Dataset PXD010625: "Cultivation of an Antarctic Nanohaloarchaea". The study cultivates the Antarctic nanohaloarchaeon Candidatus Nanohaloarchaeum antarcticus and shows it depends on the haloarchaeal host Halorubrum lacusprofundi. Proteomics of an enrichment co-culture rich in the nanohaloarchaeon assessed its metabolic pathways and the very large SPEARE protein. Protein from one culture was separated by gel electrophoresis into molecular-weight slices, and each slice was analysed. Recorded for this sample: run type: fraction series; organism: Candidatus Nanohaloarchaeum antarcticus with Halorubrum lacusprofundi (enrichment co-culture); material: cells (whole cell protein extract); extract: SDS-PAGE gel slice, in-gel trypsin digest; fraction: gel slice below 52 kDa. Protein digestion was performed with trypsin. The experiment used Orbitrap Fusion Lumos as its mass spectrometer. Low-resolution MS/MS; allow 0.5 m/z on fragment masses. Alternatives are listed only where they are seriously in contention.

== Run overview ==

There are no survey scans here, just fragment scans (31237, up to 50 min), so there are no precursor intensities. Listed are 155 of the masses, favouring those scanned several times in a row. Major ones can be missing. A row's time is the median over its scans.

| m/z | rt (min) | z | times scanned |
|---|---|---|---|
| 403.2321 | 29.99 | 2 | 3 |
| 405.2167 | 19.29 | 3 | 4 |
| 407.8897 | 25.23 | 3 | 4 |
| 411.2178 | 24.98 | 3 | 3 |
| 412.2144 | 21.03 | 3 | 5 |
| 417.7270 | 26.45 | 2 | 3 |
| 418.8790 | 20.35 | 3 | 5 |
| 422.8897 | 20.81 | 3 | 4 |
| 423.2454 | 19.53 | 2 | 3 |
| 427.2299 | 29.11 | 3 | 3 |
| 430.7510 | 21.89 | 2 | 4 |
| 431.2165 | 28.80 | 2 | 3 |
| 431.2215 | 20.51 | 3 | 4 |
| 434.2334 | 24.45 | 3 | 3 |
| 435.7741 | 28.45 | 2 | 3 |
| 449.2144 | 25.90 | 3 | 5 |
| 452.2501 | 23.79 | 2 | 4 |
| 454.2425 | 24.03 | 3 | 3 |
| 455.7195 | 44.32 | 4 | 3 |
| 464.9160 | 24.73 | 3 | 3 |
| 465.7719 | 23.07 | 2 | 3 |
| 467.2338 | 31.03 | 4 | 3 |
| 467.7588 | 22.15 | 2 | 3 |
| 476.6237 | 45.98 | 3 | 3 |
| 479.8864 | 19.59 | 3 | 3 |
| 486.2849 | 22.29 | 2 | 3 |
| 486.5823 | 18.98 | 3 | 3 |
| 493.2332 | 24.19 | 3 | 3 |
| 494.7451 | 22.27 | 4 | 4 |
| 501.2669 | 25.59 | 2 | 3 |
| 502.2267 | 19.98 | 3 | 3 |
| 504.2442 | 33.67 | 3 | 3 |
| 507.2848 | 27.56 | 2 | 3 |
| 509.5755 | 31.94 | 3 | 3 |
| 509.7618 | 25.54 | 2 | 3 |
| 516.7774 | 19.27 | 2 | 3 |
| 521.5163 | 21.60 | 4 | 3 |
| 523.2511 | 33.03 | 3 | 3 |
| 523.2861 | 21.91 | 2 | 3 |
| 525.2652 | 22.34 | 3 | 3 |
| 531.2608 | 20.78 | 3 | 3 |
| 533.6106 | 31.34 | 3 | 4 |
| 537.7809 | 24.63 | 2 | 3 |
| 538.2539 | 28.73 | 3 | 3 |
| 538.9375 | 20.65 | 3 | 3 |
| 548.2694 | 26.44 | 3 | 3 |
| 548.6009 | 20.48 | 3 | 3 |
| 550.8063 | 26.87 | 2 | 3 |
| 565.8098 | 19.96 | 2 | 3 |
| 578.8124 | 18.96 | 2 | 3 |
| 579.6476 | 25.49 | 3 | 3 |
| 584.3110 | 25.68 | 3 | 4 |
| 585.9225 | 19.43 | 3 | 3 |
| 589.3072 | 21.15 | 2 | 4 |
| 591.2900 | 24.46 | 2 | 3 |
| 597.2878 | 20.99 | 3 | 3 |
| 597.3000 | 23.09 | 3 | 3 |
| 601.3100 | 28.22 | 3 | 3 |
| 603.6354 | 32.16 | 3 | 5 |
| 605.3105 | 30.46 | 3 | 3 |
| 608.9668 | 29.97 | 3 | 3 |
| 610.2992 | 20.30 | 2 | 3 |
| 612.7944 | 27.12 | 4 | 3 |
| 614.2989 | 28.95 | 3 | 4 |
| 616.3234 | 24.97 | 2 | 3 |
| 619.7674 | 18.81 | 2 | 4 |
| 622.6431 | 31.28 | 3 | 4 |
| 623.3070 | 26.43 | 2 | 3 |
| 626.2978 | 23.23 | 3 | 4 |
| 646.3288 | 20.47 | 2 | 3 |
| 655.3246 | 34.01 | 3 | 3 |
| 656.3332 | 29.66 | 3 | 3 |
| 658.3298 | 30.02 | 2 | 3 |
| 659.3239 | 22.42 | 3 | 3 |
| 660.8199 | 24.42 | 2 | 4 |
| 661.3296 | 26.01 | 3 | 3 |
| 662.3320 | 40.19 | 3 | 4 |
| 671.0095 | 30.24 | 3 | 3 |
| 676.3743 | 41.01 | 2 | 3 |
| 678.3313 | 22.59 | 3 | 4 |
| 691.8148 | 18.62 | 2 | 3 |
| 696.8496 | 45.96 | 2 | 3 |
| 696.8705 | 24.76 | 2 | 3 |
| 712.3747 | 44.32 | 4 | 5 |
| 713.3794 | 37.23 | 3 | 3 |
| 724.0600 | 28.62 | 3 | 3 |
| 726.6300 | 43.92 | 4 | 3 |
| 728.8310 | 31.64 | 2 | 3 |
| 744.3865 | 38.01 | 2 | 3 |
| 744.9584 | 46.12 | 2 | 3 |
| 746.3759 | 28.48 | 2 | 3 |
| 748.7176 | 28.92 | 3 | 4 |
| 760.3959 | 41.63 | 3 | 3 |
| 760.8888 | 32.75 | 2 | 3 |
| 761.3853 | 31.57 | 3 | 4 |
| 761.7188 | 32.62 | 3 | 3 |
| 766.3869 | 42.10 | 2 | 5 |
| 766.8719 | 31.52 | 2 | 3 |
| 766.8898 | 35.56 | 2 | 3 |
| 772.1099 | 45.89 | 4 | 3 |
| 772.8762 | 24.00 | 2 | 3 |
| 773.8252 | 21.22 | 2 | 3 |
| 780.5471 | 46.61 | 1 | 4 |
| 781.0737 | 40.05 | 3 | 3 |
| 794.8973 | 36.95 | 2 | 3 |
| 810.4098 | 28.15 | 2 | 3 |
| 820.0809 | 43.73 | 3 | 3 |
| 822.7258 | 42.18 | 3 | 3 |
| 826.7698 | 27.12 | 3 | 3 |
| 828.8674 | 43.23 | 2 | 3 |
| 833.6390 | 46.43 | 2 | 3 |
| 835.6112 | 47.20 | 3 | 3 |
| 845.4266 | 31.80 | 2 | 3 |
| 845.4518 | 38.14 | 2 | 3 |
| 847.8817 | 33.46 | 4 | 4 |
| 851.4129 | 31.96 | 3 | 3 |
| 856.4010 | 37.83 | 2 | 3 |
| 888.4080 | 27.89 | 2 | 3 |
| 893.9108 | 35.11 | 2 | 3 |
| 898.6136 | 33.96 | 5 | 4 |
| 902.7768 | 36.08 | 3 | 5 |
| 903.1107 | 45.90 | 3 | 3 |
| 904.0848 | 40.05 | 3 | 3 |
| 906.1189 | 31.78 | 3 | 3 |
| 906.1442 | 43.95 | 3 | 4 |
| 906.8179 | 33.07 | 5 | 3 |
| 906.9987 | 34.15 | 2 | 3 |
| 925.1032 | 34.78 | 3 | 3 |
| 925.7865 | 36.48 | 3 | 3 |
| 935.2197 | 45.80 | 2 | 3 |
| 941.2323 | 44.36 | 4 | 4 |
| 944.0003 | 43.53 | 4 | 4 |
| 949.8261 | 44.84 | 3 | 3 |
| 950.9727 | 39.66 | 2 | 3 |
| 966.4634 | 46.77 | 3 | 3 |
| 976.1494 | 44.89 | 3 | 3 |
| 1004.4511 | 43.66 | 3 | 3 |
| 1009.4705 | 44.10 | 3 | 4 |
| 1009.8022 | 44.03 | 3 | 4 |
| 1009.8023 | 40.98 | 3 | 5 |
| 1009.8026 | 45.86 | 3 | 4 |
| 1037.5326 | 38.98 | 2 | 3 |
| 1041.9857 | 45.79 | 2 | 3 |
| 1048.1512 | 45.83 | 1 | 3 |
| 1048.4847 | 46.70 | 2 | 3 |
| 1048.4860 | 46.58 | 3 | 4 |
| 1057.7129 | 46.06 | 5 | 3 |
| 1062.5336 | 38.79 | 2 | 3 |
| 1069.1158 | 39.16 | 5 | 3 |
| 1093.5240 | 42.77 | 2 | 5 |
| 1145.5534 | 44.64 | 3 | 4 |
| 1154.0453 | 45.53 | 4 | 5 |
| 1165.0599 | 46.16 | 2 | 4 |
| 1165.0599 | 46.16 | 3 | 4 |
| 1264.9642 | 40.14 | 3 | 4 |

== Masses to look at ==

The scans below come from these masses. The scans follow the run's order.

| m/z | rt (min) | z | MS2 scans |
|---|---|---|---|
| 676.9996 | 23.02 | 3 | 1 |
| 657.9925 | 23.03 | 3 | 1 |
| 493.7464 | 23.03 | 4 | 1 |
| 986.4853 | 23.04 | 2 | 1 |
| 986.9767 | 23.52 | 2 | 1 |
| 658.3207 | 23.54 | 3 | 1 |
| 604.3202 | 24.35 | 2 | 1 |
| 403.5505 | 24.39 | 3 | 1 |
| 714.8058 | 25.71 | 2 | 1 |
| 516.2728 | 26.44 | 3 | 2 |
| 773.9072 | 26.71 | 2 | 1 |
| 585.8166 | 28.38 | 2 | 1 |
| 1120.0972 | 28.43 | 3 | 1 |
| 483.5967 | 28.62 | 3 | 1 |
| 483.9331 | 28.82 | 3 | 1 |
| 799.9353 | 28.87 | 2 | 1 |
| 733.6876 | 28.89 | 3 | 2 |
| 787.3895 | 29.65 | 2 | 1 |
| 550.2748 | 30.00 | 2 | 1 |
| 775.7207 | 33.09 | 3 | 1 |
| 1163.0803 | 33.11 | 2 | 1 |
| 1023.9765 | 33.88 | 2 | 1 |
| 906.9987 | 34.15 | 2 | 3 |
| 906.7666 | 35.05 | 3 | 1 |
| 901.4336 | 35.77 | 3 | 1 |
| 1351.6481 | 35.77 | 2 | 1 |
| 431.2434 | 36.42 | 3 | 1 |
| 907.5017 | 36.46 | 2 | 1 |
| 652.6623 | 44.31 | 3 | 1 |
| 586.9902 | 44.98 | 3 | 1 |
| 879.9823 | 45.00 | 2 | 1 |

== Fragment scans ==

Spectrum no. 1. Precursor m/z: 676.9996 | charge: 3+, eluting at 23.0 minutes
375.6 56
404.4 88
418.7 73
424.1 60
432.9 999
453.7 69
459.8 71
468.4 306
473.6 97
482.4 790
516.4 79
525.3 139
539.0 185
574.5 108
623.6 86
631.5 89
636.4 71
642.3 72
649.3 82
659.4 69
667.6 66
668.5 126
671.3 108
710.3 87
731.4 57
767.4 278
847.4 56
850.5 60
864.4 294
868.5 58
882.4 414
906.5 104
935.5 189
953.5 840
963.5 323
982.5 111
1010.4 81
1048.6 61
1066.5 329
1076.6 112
Explained peaks: {"y4": 468.4, "y5 +G": 525.3, "y7 +GQ": 710.3, "y8 +G": 767.4, "y9 +D": 882.4, "y10 +A": 953.5, "y11 +I": 1066.5, "b7": 864.4, "b7^2": 432.9, "b8 +V": 963.5, "b8^2": 482.4, "b9 +I": 1076.6, "b9^2": 539.0, "y6-NH3": 636.4, "b7-NH3": 847.4, "b10^2 or y12-H2O^2": 574.5, "a8 or y10-H2O": 935.5, "parent-H2O^3": 671.3}
Ranked matches:
1. (cam)-LRHDNGNVIADGGQGYASK, 0.30
2. LRH(cam)DNGNVIADGGQGYASK, 0.30
3. LRHD(cam)NGNVIADGGQGYASK, 0.15
The doubt is over which residue is modified.

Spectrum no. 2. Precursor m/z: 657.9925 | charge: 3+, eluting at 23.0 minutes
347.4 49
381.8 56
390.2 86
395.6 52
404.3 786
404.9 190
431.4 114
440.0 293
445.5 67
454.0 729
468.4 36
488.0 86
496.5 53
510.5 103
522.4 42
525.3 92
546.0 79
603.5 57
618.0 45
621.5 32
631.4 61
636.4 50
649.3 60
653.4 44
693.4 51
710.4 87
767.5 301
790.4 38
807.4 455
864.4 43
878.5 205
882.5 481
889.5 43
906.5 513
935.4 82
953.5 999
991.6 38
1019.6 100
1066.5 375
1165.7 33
Explained peaks: {"y5": 525.3, "y6 +Q": 653.4, "y7 +G": 710.4, "y8 +G": 767.5, "y9 +D": 882.5, "y10 +A": 953.5, "y11 +I": 1066.5, "y12 +V": 1165.7, "b4": 522.4, "b5 +N": 636.4, "b6^2 +G": 347.4, "b7 +N": 807.4, "b7^2": 404.3, "b8 +V": 906.5, "b8^2": 454.0, "b9 +I": 1019.6, "b9^2": 510.5, "b10^2 +A": 546.0, "b11^2 +D": 603.5, "y9-H2O": 864.4, "y10-H2O": 935.4, "y13-H2O^2": 631.4, "b3-NH3": 390.2, "b7-NH3": 790.4, "b8-NH3": 889.5, "a8": 878.5}
Ranked matches:
1. LRHDNGNVIADGGQGYASK, 0.99

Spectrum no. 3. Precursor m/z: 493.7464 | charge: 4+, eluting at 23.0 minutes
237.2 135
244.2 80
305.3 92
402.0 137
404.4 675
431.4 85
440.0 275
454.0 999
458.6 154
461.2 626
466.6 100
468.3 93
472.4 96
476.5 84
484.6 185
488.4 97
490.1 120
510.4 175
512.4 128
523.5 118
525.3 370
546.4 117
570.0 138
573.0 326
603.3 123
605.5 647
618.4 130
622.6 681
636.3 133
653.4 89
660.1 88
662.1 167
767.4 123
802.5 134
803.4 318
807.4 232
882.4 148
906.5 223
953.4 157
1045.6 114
Same neutral mass as scan 2, at another charge and at about the same time. Shared peaks include scan 2's b8^2, b9^2, b11^2, y5, y6, y8, y9 and y10.
Explained peaks: {"y3 +ASK": 305.3, "y4 +Y": 468.3, "y5 +G": 525.3, "y6 +Q": 653.4, "y8 +GG": 767.4, "y9 +D": 882.4, "y10 +A": 953.4, "b5": 636.3, "b7 +GN": 807.4, "b7^2": 404.4, "b8 +V": 906.5, "b8^2": 454.0, "b9^2 +I": 510.4, "b11^2 +AD": 603.3, "b5-H2O": 618.4}
Ranked matches:
1. LRHDNGNVIADGGQGYASK, 0.99

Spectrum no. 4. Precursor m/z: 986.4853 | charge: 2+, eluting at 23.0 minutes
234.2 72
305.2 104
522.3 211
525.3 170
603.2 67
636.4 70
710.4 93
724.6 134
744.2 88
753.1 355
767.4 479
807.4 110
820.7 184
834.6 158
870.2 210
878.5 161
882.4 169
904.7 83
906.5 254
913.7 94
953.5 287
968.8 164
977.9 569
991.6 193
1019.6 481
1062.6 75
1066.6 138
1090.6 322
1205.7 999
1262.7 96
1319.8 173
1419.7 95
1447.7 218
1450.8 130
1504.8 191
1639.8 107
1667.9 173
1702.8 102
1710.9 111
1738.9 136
Same neutral mass as scan 2, in a different charge state and at about the same time. Recurring here: that scan's b9, b11^2, y5, y7, y8, y9, y10 and y11.
Explained peaks: {"y2 +SK": 234.2, "y3 +A": 305.2, "y5 +GY": 525.3, "y7 +GQ": 710.4, "y8 +G": 767.4, "y9 +D": 882.4, "y10 +A": 953.5, "y11 +I": 1066.6, "y15": 1450.8, "y17 +HD": 1702.8, "b4": 522.3, "b7 +NGN": 807.4, "b8 +V": 906.5, "b9 +I": 1019.6, "b10 +A": 1090.6, "b11 +D": 1205.7, "b11^2": 603.2, "b12 +G": 1262.7, "b13 +G": 1319.8, "b14 +Q": 1447.7, "b14^2": 724.6, "b15 +G": 1504.8, "b15^2": 753.1, "b16 +Y": 1667.9, "b16^2": 834.6, "b17 +A": 1738.9, "b17^2": 870.2, "b18^2 +S": 913.7, "a8": 878.5, "a9": 991.6, "a10": 1062.6, "a14": 1419.7, "a16": 1639.8, "a17": 1710.9, "parent-H2O^2": 977.9}
Ranked matches:
1. LRHDNGNVIADGGQGYASK, 0.99

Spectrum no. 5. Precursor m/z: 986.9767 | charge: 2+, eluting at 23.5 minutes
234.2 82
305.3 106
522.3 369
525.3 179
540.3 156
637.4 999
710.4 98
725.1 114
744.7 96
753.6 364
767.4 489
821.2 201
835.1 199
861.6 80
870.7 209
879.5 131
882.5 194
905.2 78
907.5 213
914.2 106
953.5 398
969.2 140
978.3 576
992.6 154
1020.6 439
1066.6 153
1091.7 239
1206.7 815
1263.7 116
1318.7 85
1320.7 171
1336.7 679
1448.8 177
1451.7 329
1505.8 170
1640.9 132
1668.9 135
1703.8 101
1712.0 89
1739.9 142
Compared with scan 3, this peptide measures about 0.98 Da heavier. The peaks in common include scan 3's y3, y5, y8, y9 and y10.
Explained peaks: {"y2 +SK": 234.2, "y3 +A": 305.3, "y5 +GY": 525.3, "y7 +GQ": 710.4, "y8 +G": 767.4, "y9 +D": 882.5, "y10 +A": 953.5, "y11 +I": 1066.6, "y14 +GNV": 1336.7, "y15 +N(deam)": 1451.7, "y17 +HD": 1703.8, "b4": 522.3, "b5 +N(deam)": 637.4, "b8 +GNV": 907.5, "b9 +I": 1020.6, "b10 +A": 1091.7, "b11 +D": 1206.7, "b12 +G": 1263.7, "b13 +G": 1320.7, "b14 +Q": 1448.8, "b14^2": 725.1, "b15 +G": 1505.8, "b15^2": 753.6, "b16 +Y": 1668.9, "b16^2": 835.1, "b17 +A": 1739.9, "b17^2": 870.7, "b18^2 +S": 914.2, "y14-H2O": 1318.7, "b17-H2O^2": 861.6, "b18-H2O^2": 905.2, "a8": 879.5, "a9": 992.6, "a16": 1640.9, "parent-H2O^2": 978.3}
Ranked matches:
1. LRHDN(deam)GNVIADGGQGYASK, 0.98

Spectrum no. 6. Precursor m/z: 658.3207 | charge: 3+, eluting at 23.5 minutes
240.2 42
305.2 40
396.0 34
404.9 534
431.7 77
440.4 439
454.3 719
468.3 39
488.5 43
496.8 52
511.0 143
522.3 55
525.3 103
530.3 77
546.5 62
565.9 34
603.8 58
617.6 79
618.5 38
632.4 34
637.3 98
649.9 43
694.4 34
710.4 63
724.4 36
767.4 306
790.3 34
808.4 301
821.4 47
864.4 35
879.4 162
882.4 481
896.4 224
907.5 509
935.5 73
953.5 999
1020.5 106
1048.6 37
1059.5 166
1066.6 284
Same neutral mass as scan 5, in a different charge state and at about the same time. The peaks in common include that scan's b9, y3, y5, y7, y8, y9, y10 and y11.
Explained peaks: {"y3 +ASK": 305.2, "y4 +Y": 468.3, "y5 +G": 525.3, "y7 +GQ": 710.4, "y8 +G": 767.4, "y9 +D": 882.4, "y10 +A": 953.5, "y11 +I": 1066.6, "b4": 522.3, "b5 +N(deam)": 637.3, "b6 +G": 694.4, "b7 +N": 808.4, "b7^2": 404.9, "b8 +V": 907.5, "b8^2": 454.3, "b9 +I": 1020.5, "b9^2": 511.0, "b10^2 +A": 546.5, "b11^2 +D": 603.8, "b12^2 +G": 632.4, "y9-H2O": 864.4, "y10-H2O": 935.5, "y11-H2O": 1048.6, "b7-H2O": 790.3, "a8": 879.4}
Ranked matches:
1. LRHDN(deam)GNVIADGGQGYASK, 0.90
2. LRHDNGN(deam)VIADGGQGYASK, 0.05
The doubt is over which residue is modified.

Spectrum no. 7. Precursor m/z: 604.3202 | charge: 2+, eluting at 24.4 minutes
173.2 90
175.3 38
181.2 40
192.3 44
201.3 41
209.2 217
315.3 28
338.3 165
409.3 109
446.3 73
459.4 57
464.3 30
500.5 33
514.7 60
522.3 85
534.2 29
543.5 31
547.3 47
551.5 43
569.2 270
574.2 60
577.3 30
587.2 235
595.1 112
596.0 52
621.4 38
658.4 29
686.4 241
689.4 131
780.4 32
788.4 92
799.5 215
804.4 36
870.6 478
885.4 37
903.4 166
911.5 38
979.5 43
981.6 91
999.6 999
Explained peaks: {"y1 +R": 175.3, "y3 +FH": 459.4, "y4 +Q": 587.2, "y5 +V": 686.4, "y6 +I": 799.5, "y7 +A": 870.6, "y8 +E": 999.6, "y8^2": 500.5, "y9^2 +H": 569.2, "b2 +AH": 209.2, "b3 +E": 338.3, "b4 +A": 409.3, "b5 +I": 522.3, "b6 +V": 621.4, "y8-H2O": 981.6, "a2": 181.2}
Ranked matches:
1. AHEAIVQFHR, 0.99

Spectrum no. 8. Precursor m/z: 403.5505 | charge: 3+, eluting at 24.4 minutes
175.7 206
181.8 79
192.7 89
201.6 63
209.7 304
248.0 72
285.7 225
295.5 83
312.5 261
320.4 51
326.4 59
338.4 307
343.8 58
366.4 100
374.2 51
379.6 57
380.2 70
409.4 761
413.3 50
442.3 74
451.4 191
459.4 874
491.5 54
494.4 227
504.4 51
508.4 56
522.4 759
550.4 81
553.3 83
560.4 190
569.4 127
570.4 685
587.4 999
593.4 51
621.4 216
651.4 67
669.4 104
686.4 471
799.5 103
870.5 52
Explained peaks: {"y2 +HR": 312.5, "y3 +F": 459.4, "y4 +Q": 587.4, "y5 +V": 686.4, "y5^2": 343.8, "y6 +I": 799.5, "y7 +A": 870.5, "b3 +AHE": 338.4, "b4 +A": 409.4, "b5 +I": 522.4, "b6 +V": 621.4, "y3-NH3": 442.3, "y4-NH3": 570.4, "y5-NH3": 669.4, "y8-H2O^2": 491.5, "b5-H2O": 504.4, "b7-H2O^2": 366.4, "b9-H2O^2": 508.4}
Ranked matches:
1. AHEAIVQFHR via the M+1 peak, 0.98

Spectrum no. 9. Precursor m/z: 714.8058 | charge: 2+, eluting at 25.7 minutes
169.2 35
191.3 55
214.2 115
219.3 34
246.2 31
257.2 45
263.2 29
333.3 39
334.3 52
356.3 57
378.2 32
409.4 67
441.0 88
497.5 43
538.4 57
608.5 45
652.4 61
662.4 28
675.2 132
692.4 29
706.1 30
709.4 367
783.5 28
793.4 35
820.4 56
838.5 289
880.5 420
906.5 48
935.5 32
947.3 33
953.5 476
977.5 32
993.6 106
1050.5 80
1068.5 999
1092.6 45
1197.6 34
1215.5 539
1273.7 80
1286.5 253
Explained peaks: {"y2 +AR": 246.2, "y3 +Y": 409.4, "y4 +E": 538.4, "y5 +N": 652.4, "y6 +G": 709.4, "y7 +E": 838.5, "y8 +D": 953.5, "y9 +D": 1068.5, "y10 +F": 1215.5, "y10^2": 608.5, "y11 +A": 1286.5, "b3 +AAA": 214.2, "y7-H2O": 820.4, "y8-H2O": 935.5, "y9-H2O": 1050.5, "y10-H2O": 1197.6, "a4": 333.3, "parent-H2O^2": 706.1}
Ranked matches:
1. AAAFDDEGNEYAR, 0.99

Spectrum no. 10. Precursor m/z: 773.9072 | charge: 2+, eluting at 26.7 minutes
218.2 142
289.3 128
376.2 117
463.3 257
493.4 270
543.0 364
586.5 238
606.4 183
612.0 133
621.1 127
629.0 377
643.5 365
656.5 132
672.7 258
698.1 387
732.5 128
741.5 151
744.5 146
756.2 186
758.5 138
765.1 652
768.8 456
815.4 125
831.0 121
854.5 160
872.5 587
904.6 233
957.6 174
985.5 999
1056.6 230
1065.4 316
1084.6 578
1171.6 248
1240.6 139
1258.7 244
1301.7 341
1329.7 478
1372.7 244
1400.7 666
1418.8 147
Explained peaks: {"y2 +AK": 218.2, "y3 +A": 289.3, "y4 +S": 376.2, "y5 +S": 463.3, "y8 +GLV": 732.5, "y10 +TA": 904.6, "b5": 643.5, "b6 +T": 744.5, "b7 +A": 815.4, "b8 +G": 872.5, "b9 +L": 985.5, "b9^2": 493.4, "b10 +V": 1084.6, "b10^2": 543.0, "b11 +S": 1171.6, "b11^2": 586.5, "b12 +S": 1258.7, "b13 +A": 1329.7, "b14 +A": 1400.7, "b8-H2O": 854.5, "b12-H2O": 1240.6, "a10": 1056.6, "y14-H2O or a14": 1372.7, "parent-H2O^2": 765.1}
Ranked matches:
1. RLEEDTAGLVSSAAK, 0.99

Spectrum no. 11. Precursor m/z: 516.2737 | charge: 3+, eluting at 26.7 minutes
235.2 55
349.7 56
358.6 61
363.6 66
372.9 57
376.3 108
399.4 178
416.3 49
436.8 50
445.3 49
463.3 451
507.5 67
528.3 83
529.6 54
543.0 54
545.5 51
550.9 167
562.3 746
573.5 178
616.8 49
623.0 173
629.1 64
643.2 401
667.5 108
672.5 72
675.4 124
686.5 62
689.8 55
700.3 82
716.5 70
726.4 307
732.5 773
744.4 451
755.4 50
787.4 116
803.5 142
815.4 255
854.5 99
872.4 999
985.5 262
The same neutral mass as scan 10, at another charge and at about the same time. Shared peaks include scan 10's b6, b7, b8, b9, b10^2, y4, y5 and y8.
Explained peaks: {"y4": 376.3, "y5 +S": 463.3, "y6 +V": 562.3, "y7 +L": 675.4, "y8 +G": 732.5, "y9 +A": 803.5, "b4": 528.3, "b5 +D": 643.2, "b6 +T": 744.4, "b6^2": 372.9, "b7 +A": 815.4, "b8 +G": 872.4, "b8^2": 436.8, "b9 +L": 985.5, "b10^2 +V": 543.0, "y5-H2O": 445.3, "b6-H2O": 726.4, "b8-H2O": 854.5, "a6": 716.5, "a7": 787.4, "b3 or b7-H2O^2": 399.4}
Ranked matches:
1. RLEEDTAGLVSSAAK, 0.99

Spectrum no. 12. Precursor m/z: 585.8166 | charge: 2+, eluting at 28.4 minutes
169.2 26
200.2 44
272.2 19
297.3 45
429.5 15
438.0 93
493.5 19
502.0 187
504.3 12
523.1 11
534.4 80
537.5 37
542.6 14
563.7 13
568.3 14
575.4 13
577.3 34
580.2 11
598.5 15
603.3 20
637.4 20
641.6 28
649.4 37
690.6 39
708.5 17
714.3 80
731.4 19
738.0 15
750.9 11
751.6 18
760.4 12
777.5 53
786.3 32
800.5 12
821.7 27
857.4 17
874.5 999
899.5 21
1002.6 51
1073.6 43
Explained peaks: none made
Ranked matches: no reliable match

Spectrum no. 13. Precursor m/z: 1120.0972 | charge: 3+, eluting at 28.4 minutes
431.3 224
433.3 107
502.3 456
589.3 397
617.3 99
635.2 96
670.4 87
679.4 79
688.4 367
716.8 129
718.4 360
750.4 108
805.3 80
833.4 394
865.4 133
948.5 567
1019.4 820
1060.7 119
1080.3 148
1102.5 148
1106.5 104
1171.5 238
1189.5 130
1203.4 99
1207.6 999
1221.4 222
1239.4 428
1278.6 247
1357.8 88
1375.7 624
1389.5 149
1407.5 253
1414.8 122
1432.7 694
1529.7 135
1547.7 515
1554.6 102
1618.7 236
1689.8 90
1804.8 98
Explained peaks: {"y4": 502.3, "y5 +S": 589.3, "y6 +E": 718.4, "y7 +D": 833.4, "y8 +D": 948.5, "y9 +A": 1019.4, "y11 +ST": 1207.6, "y12 +A": 1278.6, "y13 +P": 1375.7, "y13^2": 688.4, "y14 +G": 1432.7, "y14^2": 716.8, "y15 +D": 1547.7, "y16 +A": 1618.7, "y17 +A": 1689.8, "y18 +D": 1804.8, "y21^2 +PAF": 1060.7, "b4": 433.3, "b6 +SD": 635.2, "b7 +D": 750.4, "b8 +D": 865.4, "b12": 1239.4, "b14 +PA": 1407.5, "b15 +F": 1554.6, "y10-H2O": 1102.5, "y11-H2O": 1189.5, "y13-H2O^2": 679.4, "y15-H2O": 1529.7, "b6-H2O": 617.3, "b11-H2O": 1106.5, "b12-H2O": 1221.4, "b14-H2O": 1389.5}
Ranked matches:
1. TTDDSDDDSGDDPAFDAADGPASTADDESPTER, 0.99

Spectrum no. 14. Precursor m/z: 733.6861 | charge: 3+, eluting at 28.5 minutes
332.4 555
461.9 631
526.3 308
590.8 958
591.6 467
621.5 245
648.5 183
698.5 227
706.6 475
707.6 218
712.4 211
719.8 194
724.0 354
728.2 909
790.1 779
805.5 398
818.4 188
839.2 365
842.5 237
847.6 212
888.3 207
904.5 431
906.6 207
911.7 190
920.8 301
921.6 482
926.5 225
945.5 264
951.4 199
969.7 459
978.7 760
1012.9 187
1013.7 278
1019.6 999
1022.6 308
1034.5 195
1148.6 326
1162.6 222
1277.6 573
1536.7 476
Explained peaks: {"y6^2": 332.4, "y9^2 +SGD": 461.9, "y10^2 +E": 526.3, "y11^2 +E": 590.8, "y12^2 +D": 648.5, "y15^2 +IAV": 790.1, "y16^2 +V": 839.2, "y17^2 +Y": 920.8, "y18^2 +D": 978.7, "b5": 621.5, "b7 +IA": 805.5, "b8 +V": 904.5, "b9 +D": 1019.6, "b10 +E": 1148.6, "b11 +E": 1277.6, "b14 +SGD": 1536.7, "b19^2": 1012.9, "y8-NH3": 818.4, "y10-NH3": 1034.5, "y11-H2O": 1162.6}
Ranked matches:
1. SRDYVIAVDEESGDRAGFGR, 0.99

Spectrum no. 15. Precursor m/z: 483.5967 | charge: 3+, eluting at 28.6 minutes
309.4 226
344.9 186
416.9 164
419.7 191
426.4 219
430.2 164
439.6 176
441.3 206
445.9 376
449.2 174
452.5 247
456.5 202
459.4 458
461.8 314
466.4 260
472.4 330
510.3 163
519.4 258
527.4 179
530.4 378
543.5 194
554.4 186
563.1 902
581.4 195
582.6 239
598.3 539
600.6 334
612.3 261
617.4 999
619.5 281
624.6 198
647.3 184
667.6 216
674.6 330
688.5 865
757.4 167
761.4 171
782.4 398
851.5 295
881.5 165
Explained peaks: {"y4": 459.4, "y5 +A": 530.4, "y6 +S": 617.4, "y6^2": 309.4, "y7 +A": 688.5, "y7^2": 344.9, "y8 +Y": 851.5, "y8^2": 426.4, "y9^2 +A": 461.8, "y10^2 +D": 519.4, "y11^2 +S": 563.1, "y12^2 +L": 619.5, "y13^3 +P": 445.9, "b5": 527.4, "b6 +A": 598.3, "b7 +Y": 761.4, "b8^2 +A": 416.9, "y4-H2O": 441.3, "b5-NH3": 510.3}
Ranked matches:
1. NPLSDAYASAAIKK, 0.99

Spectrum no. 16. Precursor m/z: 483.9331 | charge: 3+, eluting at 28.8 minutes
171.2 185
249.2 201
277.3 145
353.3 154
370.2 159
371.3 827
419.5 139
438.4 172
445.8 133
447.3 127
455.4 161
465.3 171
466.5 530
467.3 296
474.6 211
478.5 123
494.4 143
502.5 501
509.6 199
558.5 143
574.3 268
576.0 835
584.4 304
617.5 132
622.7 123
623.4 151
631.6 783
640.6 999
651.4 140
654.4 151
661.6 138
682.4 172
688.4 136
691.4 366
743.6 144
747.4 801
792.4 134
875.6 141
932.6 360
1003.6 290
Explained peaks: {"y3 +PVR": 371.3, "y5 +NV": 584.4, "y6 +Y": 747.4, "y7 +K": 875.6, "y7^2": 438.4, "y8 +G": 932.6, "y9 +A": 1003.6, "y9^2": 502.5, "y10^2 +F": 576.0, "y11^2 +E": 640.6, "b2 +AV": 171.2, "b4 +EF": 447.3, "y3-H2O": 353.3, "y11-H2O^2": 631.6}
Ranked matches:
1. AVEFAGKYNVPVR, 0.99

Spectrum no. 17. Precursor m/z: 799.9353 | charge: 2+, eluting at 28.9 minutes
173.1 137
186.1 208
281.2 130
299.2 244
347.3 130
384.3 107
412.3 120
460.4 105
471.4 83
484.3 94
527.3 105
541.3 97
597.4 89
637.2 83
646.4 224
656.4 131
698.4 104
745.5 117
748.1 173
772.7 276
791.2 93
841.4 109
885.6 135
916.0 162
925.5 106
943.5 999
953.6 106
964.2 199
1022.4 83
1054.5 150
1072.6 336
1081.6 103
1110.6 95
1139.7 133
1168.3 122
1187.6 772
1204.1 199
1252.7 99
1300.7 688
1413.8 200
Explained peaks: {"y3 +AEK": 347.3, "y4 +I": 460.4, "y6 +GE": 646.4, "y7 +V": 745.5, "y9 +PT": 943.5, "y10 +E": 1072.6, "y11 +D": 1187.6, "y12 +L": 1300.7, "y13 +I": 1413.8, "b2 +GK": 186.1, "b3 +I": 299.2, "b4 +L": 412.3, "b5 +D": 527.3, "b6 +E": 656.4, "b9 +PTV": 953.6, "b11 +GE": 1139.7, "b12 +I": 1252.7, "y10-H2O": 1054.5, "y13-H2O^2": 698.4, "b3-H2O": 281.2, "a4": 384.3, "y9-H2O or a9": 925.5, "parent-H2O^2": 791.2}
Ranked matches:
1. GKILDEPTVGEIAEK, 0.99

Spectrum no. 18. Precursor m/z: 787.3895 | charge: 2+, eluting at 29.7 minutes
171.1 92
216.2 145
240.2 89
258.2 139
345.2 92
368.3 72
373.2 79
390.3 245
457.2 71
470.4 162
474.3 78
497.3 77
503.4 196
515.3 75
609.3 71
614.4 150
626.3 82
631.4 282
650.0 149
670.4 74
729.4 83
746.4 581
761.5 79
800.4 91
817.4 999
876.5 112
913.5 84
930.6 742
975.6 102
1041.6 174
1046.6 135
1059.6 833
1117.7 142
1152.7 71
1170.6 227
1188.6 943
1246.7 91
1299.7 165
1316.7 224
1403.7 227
Explained peaks: {"y3 +NEK": 390.3, "y4 +L": 503.4, "y5 +Q": 631.4, "y6 +D": 746.4, "y7 +A": 817.4, "y8 +L": 930.6, "y9 +E": 1059.6, "y10 +E": 1188.6, "y11 +Q": 1316.7, "y12 +S": 1403.7, "b2 +GL": 171.1, "b3 +S": 258.2, "b5 +QE": 515.3, "y3-NH3": 373.2, "y5-NH3": 614.4, "y6-NH3": 729.4, "y7-NH3": 800.4, "y8-NH3": 913.5, "y9-H2O": 1041.6, "y10-H2O": 1170.6, "y11-NH3": 1299.7, "y11-H2O^2": 650.0, "b3-H2O": 240.2, "b4-H2O": 368.3, "b5-H2O": 497.3, "b6-H2O": 626.3}
Ranked matches:
1. GLSQEELADQLNEK, 0.99

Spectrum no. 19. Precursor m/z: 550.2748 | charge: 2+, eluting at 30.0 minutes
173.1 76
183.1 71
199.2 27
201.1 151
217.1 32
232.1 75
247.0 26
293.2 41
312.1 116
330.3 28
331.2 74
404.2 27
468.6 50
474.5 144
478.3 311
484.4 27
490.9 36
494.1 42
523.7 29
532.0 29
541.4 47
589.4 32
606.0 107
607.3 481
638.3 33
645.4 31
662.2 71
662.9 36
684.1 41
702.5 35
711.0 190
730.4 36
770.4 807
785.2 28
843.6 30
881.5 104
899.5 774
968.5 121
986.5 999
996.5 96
Explained peaks: {"y2 +GR": 232.1, "y3 +V": 331.2, "y4 +F": 478.3, "y5 +E": 607.3, "y6 +Y": 770.4, "y7 +E": 899.5, "y8 +S": 986.5, "b2 +LS": 201.1, "b3 +E": 330.3, "y5-H2O": 589.4, "y7-H2O": 881.5, "y8-H2O": 968.5, "b2-H2O": 183.1, "b3-H2O": 312.1, "a2": 173.1, "parent-H2O^2": 541.4}
Ranked matches:
1. LSEYEFVGR, 0.99

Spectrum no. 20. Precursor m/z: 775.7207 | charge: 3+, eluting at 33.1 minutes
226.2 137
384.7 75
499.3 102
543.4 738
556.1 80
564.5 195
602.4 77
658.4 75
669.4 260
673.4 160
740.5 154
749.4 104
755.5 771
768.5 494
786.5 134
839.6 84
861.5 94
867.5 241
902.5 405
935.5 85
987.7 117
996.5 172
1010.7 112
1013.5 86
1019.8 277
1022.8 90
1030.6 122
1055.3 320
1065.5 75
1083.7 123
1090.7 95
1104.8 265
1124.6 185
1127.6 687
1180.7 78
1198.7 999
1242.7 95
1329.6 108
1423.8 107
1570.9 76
Explained peaks: {"y5": 543.4, "y6 +D": 658.4, "y7 +P": 755.5, "y8 +F": 902.5, "y9 +Q": 1030.6, "y10 +P": 1127.6, "y10^2": 564.5, "y11 +D": 1242.7, "y12 +S": 1329.6, "b5": 499.3, "b7 +GL": 669.4, "b8 +V": 768.5, "b8^2": 384.7, "b9 +V": 867.5, "b11 +ES": 1083.7, "b12 +D": 1198.7, "b14 +PQ": 1423.8, "b15 +F": 1570.9, "y9-NH3": 1013.5, "b11-H2O": 1065.5, "b12-H2O": 1180.7, "a8": 740.5, "a9": 839.6}
Ranked matches:
1. GRDAVGLVVESDPQFPDPEAAR, 0.99

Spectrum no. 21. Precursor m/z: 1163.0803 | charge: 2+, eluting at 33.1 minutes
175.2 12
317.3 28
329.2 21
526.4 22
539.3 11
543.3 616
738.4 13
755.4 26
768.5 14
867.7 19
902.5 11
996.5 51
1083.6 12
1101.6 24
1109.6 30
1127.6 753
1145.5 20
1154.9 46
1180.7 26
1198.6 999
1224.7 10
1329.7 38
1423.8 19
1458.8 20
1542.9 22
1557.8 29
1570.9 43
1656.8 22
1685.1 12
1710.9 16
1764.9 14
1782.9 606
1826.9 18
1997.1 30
Same neutral mass as scan 20, in a different charge state and at about the same time. The peaks in common include that scan's b12, b14, b15, y5, y7, y8, y10 and y12.
Explained peaks: {"y1 +R": 175.2, "y3 +AA": 317.3, "y5 +PE": 543.3, "y7 +PD": 755.4, "y8 +F": 902.5, "y10 +PQ": 1127.6, "y12 +SD": 1329.7, "y13 +E": 1458.8, "y14 +V": 1557.8, "y15 +V": 1656.8, "y17 +GL": 1826.9, "y19 +AV": 1997.1, "b3 +GRD": 329.2, "b8": 768.5, "b9 +V": 867.7, "b10 +E": 996.5, "b11 +S": 1083.6, "b12 +D": 1198.6, "b14 +PQ": 1423.8, "b15 +F": 1570.9, "b17 +PD": 1782.9, "y5-NH3": 526.4, "y7-NH3": 738.4, "y10-H2O": 1109.6, "y11-H2O": 1224.7, "b6-NH3": 539.3, "b12-H2O": 1180.7, "b17-H2O": 1764.9, "a15": 1542.9, "parent-NH3^2": 1154.9}
Ranked matches:
1. GRDAVGLVVESDPQFPDPEAAR, 0.99

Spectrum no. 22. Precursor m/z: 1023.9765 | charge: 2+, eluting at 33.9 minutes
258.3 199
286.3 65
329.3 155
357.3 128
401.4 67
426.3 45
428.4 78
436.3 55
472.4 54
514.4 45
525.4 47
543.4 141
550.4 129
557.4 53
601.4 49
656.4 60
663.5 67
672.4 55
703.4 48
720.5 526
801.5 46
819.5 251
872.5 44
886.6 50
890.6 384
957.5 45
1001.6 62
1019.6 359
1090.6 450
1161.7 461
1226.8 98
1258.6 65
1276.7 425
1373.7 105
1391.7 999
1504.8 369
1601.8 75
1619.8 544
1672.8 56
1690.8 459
Explained peaks: none made
Ranked matches: unidentified

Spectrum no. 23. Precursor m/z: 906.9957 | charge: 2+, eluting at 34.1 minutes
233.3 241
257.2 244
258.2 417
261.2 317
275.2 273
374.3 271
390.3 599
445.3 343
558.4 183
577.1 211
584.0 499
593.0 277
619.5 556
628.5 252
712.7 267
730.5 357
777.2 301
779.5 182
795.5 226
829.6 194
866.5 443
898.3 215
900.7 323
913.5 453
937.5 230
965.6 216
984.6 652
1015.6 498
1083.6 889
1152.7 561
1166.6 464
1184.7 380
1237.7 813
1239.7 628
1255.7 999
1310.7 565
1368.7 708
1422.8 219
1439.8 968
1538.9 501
Explained peaks: {"y2 +QK": 275.2, "y3 +V": 374.3, "y4 +A": 445.3, "y5 +L": 558.4, "y7 +TA": 730.5, "y8 +V": 829.6, "y9 +A": 900.7, "y10 +D": 1015.6, "y11 +H": 1152.7, "y11^2": 577.1, "y12 +S": 1239.7, "y13 +A": 1310.7, "y14^2 +L": 712.7, "y15^2 +E": 777.2, "b2 +LF": 261.2, "b3 +E": 390.3, "b8": 913.5, "b9 +A": 984.6, "b10 +V": 1083.6, "b11 +T": 1184.7, "b11^2": 593.0, "b12 +A": 1255.7, "b12^2": 628.5, "b13 +L": 1368.7, "b14 +A": 1439.8, "b15 +V": 1538.9, "y2-H2O": 257.2, "y2-NH3": 258.2, "b11-H2O": 1166.6, "b12-H2O": 1237.7, "b14-NH3": 1422.8, "a2": 233.3, "parent-H2O^2": 898.3}
Ranked matches:
1. LFELASHDAVTALAVQK, 0.99

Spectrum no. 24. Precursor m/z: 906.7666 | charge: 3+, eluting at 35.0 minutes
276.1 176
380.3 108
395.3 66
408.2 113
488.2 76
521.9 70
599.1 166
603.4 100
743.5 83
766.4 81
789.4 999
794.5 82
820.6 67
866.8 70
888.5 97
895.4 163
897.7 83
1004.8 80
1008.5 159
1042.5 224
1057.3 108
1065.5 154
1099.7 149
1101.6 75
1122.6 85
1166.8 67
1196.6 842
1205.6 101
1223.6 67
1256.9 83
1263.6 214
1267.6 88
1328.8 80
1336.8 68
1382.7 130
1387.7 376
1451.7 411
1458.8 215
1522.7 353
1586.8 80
Explained peaks: {"y2 +TR": 276.1, "y4 +PD": 488.2, "y7 +PGF": 789.4, "y7^2": 395.3, "y8 +V": 888.5, "y10 +PG": 1042.5, "y10^2": 521.9, "y11 +G": 1099.7, "y12 +P": 1196.6, "y12^2": 599.1, "y13 +A": 1267.6, "y14 +D": 1382.7, "b6": 766.4, "b7 +E": 895.4, "b8 +L": 1008.5, "b9 +G": 1065.5, "b10 +G": 1122.6, "b11 +T": 1223.6, "b12 +L": 1336.8, "b13 +D": 1451.7, "b14 +A": 1522.7, "b11-H2O": 1205.6, "b25-H2O^2": 1263.6}
Ranked matches:
1. M(ox)GREFEELGGTLDAPGPGVPGFPDTR, 0.99

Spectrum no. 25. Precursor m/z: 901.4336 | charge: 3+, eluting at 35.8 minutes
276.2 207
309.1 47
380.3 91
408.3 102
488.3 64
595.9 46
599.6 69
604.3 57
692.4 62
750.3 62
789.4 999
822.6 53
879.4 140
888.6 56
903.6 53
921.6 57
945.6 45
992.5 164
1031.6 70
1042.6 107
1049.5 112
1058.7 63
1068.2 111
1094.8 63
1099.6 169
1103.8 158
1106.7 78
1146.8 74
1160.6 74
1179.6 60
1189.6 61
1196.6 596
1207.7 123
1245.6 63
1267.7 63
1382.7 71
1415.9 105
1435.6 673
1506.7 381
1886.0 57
Against scan 24, the neutral mass is about 16.00 Da lighter. Recurring here: scan 24's y4, y7, y8, y10, y11, y12, y13 and y14. Moved by the same mass: that scan's b6 to 750.3, b7 to 879.4, b8 to 992.5, b9 to 1049.5, b11 to 1207.7.
Explained peaks: {"y2 +TR": 276.2, "y4 +PD": 488.3, "y6 +GF": 692.4, "y7 +P": 789.4, "y8 +V": 888.6, "y9 +G": 945.6, "y10 +P": 1042.6, "y11 +G": 1099.6, "y12 +P": 1196.6, "y13 +A": 1267.7, "y14 +D": 1382.7, "b6": 750.3, "b7 +E": 879.4, "b8 +L": 992.5, "b9 +G": 1049.5, "b11 +GT": 1207.7, "b13 +LD": 1435.6, "b14 +A": 1506.7, "y19-H2O^2": 903.6, "b9-H2O": 1031.6, "b11-H2O": 1189.6}
Ranked matches:
1. MGREFEELGGTLDAPGPGVPGFPDTR, 0.99

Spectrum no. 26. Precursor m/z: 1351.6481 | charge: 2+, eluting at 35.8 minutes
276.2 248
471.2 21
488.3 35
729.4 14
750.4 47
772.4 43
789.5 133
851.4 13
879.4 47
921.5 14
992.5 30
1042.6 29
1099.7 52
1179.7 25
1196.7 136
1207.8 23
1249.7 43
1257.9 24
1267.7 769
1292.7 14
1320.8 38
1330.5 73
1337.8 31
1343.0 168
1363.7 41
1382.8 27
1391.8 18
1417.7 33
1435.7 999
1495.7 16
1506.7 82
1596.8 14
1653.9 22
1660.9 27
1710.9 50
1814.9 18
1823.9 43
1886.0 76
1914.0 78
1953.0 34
The same neutral mass as scan 25, at another charge and at about the same time. Shared peaks include scan 25's y2, y4, y7, y10, y11, y12, y13 and y14.
Explained peaks: {"y2 +TR": 276.2, "y4 +PD": 488.3, "y7 +PGF": 789.5, "y10 +PGV": 1042.6, "y11 +G": 1099.7, "y12 +P": 1196.7, "y13 +A": 1267.7, "y14 +D": 1382.8, "y16 +TL": 1596.8, "y17 +G": 1653.9, "y18 +G": 1710.9, "y19 +L": 1823.9, "y20 +E": 1953.0, "y24^2": 1257.9, "b6": 750.4, "b7 +E": 879.4, "b8 +L": 992.5, "b12": 1320.8, "b13 +D": 1435.7, "b14 +A": 1506.7, "b16 +PG": 1660.9, "b18 +PG": 1814.9, "b19 +V": 1914.0, "y4-NH3": 471.2, "y7-NH3": 772.4, "y13-H2O": 1249.7, "b13-H2O": 1417.7, "a7": 851.4, "a12": 1292.7, "a19": 1886.0, "parent-H2O^2": 1343.0}
Ranked matches:
1. MGREFEELGGTLDAPGPGVPGFPDTR, 0.99

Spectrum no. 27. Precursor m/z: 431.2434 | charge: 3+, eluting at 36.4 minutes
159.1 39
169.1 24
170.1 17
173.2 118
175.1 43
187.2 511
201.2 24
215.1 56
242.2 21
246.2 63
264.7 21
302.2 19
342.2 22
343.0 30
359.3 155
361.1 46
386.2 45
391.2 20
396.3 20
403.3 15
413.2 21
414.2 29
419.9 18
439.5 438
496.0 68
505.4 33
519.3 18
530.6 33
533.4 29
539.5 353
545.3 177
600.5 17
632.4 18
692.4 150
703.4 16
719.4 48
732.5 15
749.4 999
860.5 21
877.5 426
Explained peaks: {"y1 +R": 175.1, "y2 +A": 246.2, "y3 +L": 359.3, "y4 +W": 545.3, "y5 +F": 692.4, "y6 +G": 749.4, "y7 +K": 877.5, "y7^2": 439.5, "y8^2 +L": 496.0, "y9^2 +S": 539.5, "b2 +DV": 215.1, "b6": 600.5, "y3-NH3": 342.2, "y7-NH3": 860.5, "a2": 187.2, "Imm-W": 159.1}
Ranked matches:
1. DVSLKGFWLAR, 0.99

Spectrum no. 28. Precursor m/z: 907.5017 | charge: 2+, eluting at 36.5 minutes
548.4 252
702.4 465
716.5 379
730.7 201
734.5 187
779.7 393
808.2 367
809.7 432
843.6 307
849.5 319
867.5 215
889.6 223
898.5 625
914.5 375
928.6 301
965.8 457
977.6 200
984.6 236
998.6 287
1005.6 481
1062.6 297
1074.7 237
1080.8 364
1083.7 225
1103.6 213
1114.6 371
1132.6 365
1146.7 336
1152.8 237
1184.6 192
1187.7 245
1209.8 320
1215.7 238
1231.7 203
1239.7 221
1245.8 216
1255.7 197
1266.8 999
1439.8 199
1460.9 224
Explained peaks: {"y7": 730.7, "y11": 1152.8, "y12 +S": 1239.7, "b9": 984.6, "b10 +V": 1083.7, "b11 +T": 1184.6, "b12 +A": 1255.7, "b14 +LA": 1439.8, "y10-NH3": 998.6}
Ranked matches:
1. LFELASHDAVTALAVQK via the M+1 peak, 0.45

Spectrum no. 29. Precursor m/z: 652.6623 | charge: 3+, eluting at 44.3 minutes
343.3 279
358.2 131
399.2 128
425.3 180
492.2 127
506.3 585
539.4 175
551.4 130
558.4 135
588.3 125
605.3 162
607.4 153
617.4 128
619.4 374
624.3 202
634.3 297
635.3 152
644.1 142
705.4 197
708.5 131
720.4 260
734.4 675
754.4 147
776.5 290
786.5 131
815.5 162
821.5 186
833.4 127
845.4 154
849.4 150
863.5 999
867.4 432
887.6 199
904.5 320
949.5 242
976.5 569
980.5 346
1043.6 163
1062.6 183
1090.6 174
Explained peaks: {"y3 +APR": 343.3, "y4 +Y": 506.3, "y5 +L": 619.4, "y6 +D": 734.4, "y7 +E": 863.5, "y8 +L": 976.5, "b4": 492.2, "b5 +L": 605.3, "b6 +D": 720.4, "b7 +F": 867.4, "b8 +L": 980.5, "y7-H2O": 845.4, "b5-NH3": 588.3, "b7-H2O": 849.4}
Ranked matches:
1. YQEALDFLLEDLYAPR, 0.99

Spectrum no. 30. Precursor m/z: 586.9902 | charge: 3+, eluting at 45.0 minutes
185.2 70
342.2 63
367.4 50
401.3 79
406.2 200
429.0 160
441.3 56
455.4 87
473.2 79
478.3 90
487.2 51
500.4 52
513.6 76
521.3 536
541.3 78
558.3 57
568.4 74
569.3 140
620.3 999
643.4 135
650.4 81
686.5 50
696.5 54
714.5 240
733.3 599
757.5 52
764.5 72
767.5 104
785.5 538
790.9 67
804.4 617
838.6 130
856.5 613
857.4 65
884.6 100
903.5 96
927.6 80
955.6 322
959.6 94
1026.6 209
Explained peaks: {"y3 +AC(cam)R": 406.2, "y4 +D": 521.3, "y5 +V": 620.3, "y6 +I": 733.3, "y6^2": 367.4, "y7 +A": 804.4, "y8 +V": 903.5, "b6": 643.4, "b7 +A": 714.5, "b8 +A": 785.5, "b9 +A": 856.5, "b9^2": 429.0, "b10 +V": 955.6, "b10^2": 478.3, "b11 +A": 1026.6, "b7-H2O": 696.5, "b8-H2O": 767.5, "b9-H2O": 838.6, "a4": 401.3, "a7": 686.5, "b9+i": 857.4}
Ranked matches:
1. APLFTLAAAVAIVDAC(cam)R, 0.99

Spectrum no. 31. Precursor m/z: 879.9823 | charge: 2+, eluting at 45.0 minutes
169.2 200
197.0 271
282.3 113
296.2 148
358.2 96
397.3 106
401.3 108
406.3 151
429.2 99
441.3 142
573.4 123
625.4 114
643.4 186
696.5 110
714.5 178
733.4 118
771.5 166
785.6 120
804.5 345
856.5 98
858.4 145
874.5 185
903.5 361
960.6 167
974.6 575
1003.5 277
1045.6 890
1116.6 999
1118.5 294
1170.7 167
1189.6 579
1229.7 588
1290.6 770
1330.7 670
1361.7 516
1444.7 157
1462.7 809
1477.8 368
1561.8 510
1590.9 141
Same neutral mass as scan 30, at another charge and at about the same time. Shared peaks include that scan's b6, b7, b8, b9, y3, y6, y7 and y8.
Explained peaks: {"y3 +AC(cam)R": 406.3, "y6 +IVD": 733.4, "y7 +A": 804.5, "y8 +V": 903.5, "y9 +A": 974.6, "y10 +A": 1045.6, "y11 +A": 1116.6, "y12 +L": 1229.7, "y13 +T": 1330.7, "y14 +F": 1477.8, "y15 +L": 1590.9, "b2 +AP": 169.2, "b3 +L": 282.3, "b4 +F": 429.2, "b6 +TL": 643.4, "b7 +A": 714.5, "b8 +A": 785.6, "b9 +A": 856.5, "b6-H2O": 625.4, "b7-H2O": 696.5, "a4": 401.3}
Ranked matches:
1. APLFTLAAAVAIVDAC(cam)R, 0.99

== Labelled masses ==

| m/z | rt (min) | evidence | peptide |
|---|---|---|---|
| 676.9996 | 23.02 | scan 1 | (cam)-LRHDNGNVIADGGQGYASK (only a guess) |
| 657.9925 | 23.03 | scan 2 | LRHDNGNVIADGGQGYASK |
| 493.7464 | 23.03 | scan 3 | LRHDNGNVIADGGQGYASK |
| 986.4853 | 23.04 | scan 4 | LRHDNGNVIADGGQGYASK |
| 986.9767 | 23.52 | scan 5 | LRHDN(deam)GNVIADGGQGYASK |
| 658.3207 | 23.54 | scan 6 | LRHDN(deam)GNVIADGGQGYASK (site uncertain) |
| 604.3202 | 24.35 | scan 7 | AHEAIVQFHR |
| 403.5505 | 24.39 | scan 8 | AHEAIVQFHR via the M+1 peak |
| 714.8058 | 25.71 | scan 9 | AAAFDDEGNEYAR |
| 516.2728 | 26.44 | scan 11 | RLEEDTAGLVSSAAK |
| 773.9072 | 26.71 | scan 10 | RLEEDTAGLVSSAAK |
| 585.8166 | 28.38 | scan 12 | unknown |
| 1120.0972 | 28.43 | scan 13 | TTDDSDDDSGDDPAFDAADGPASTADDESPTER |
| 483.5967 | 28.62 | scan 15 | NPLSDAYASAAIKK |
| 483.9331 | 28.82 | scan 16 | AVEFAGKYNVPVR |
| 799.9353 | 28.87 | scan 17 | GKILDEPTVGEIAEK |
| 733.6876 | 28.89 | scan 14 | SRDYVIAVDEESGDRAGFGR |
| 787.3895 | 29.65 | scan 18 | GLSQEELADQLNEK |
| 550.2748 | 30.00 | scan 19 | LSEYEFVGR |
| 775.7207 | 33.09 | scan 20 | GRDAVGLVVESDPQFPDPEAAR |
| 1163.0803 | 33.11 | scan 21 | GRDAVGLVVESDPQFPDPEAAR |
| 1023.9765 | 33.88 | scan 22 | unknown |
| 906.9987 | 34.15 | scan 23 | LFELASHDAVTALAVQK |
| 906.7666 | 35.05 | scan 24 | M(ox)GREFEELGGTLDAPGPGVPGFPDTR |
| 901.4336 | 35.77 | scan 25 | MGREFEELGGTLDAPGPGVPGFPDTR |
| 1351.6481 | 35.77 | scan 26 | MGREFEELGGTLDAPGPGVPGFPDTR |
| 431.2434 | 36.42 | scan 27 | DVSLKGFWLAR |
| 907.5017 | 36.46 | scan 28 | LFELASHDAVTALAVQK via the M+1 peak (only a guess) |
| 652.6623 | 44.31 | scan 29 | YQEALDFLLEDLYAPR |
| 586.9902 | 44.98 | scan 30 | APLFTLAAAVAIVDAC(cam)R |
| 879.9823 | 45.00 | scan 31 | APLFTLAAAVAIVDAC(cam)R |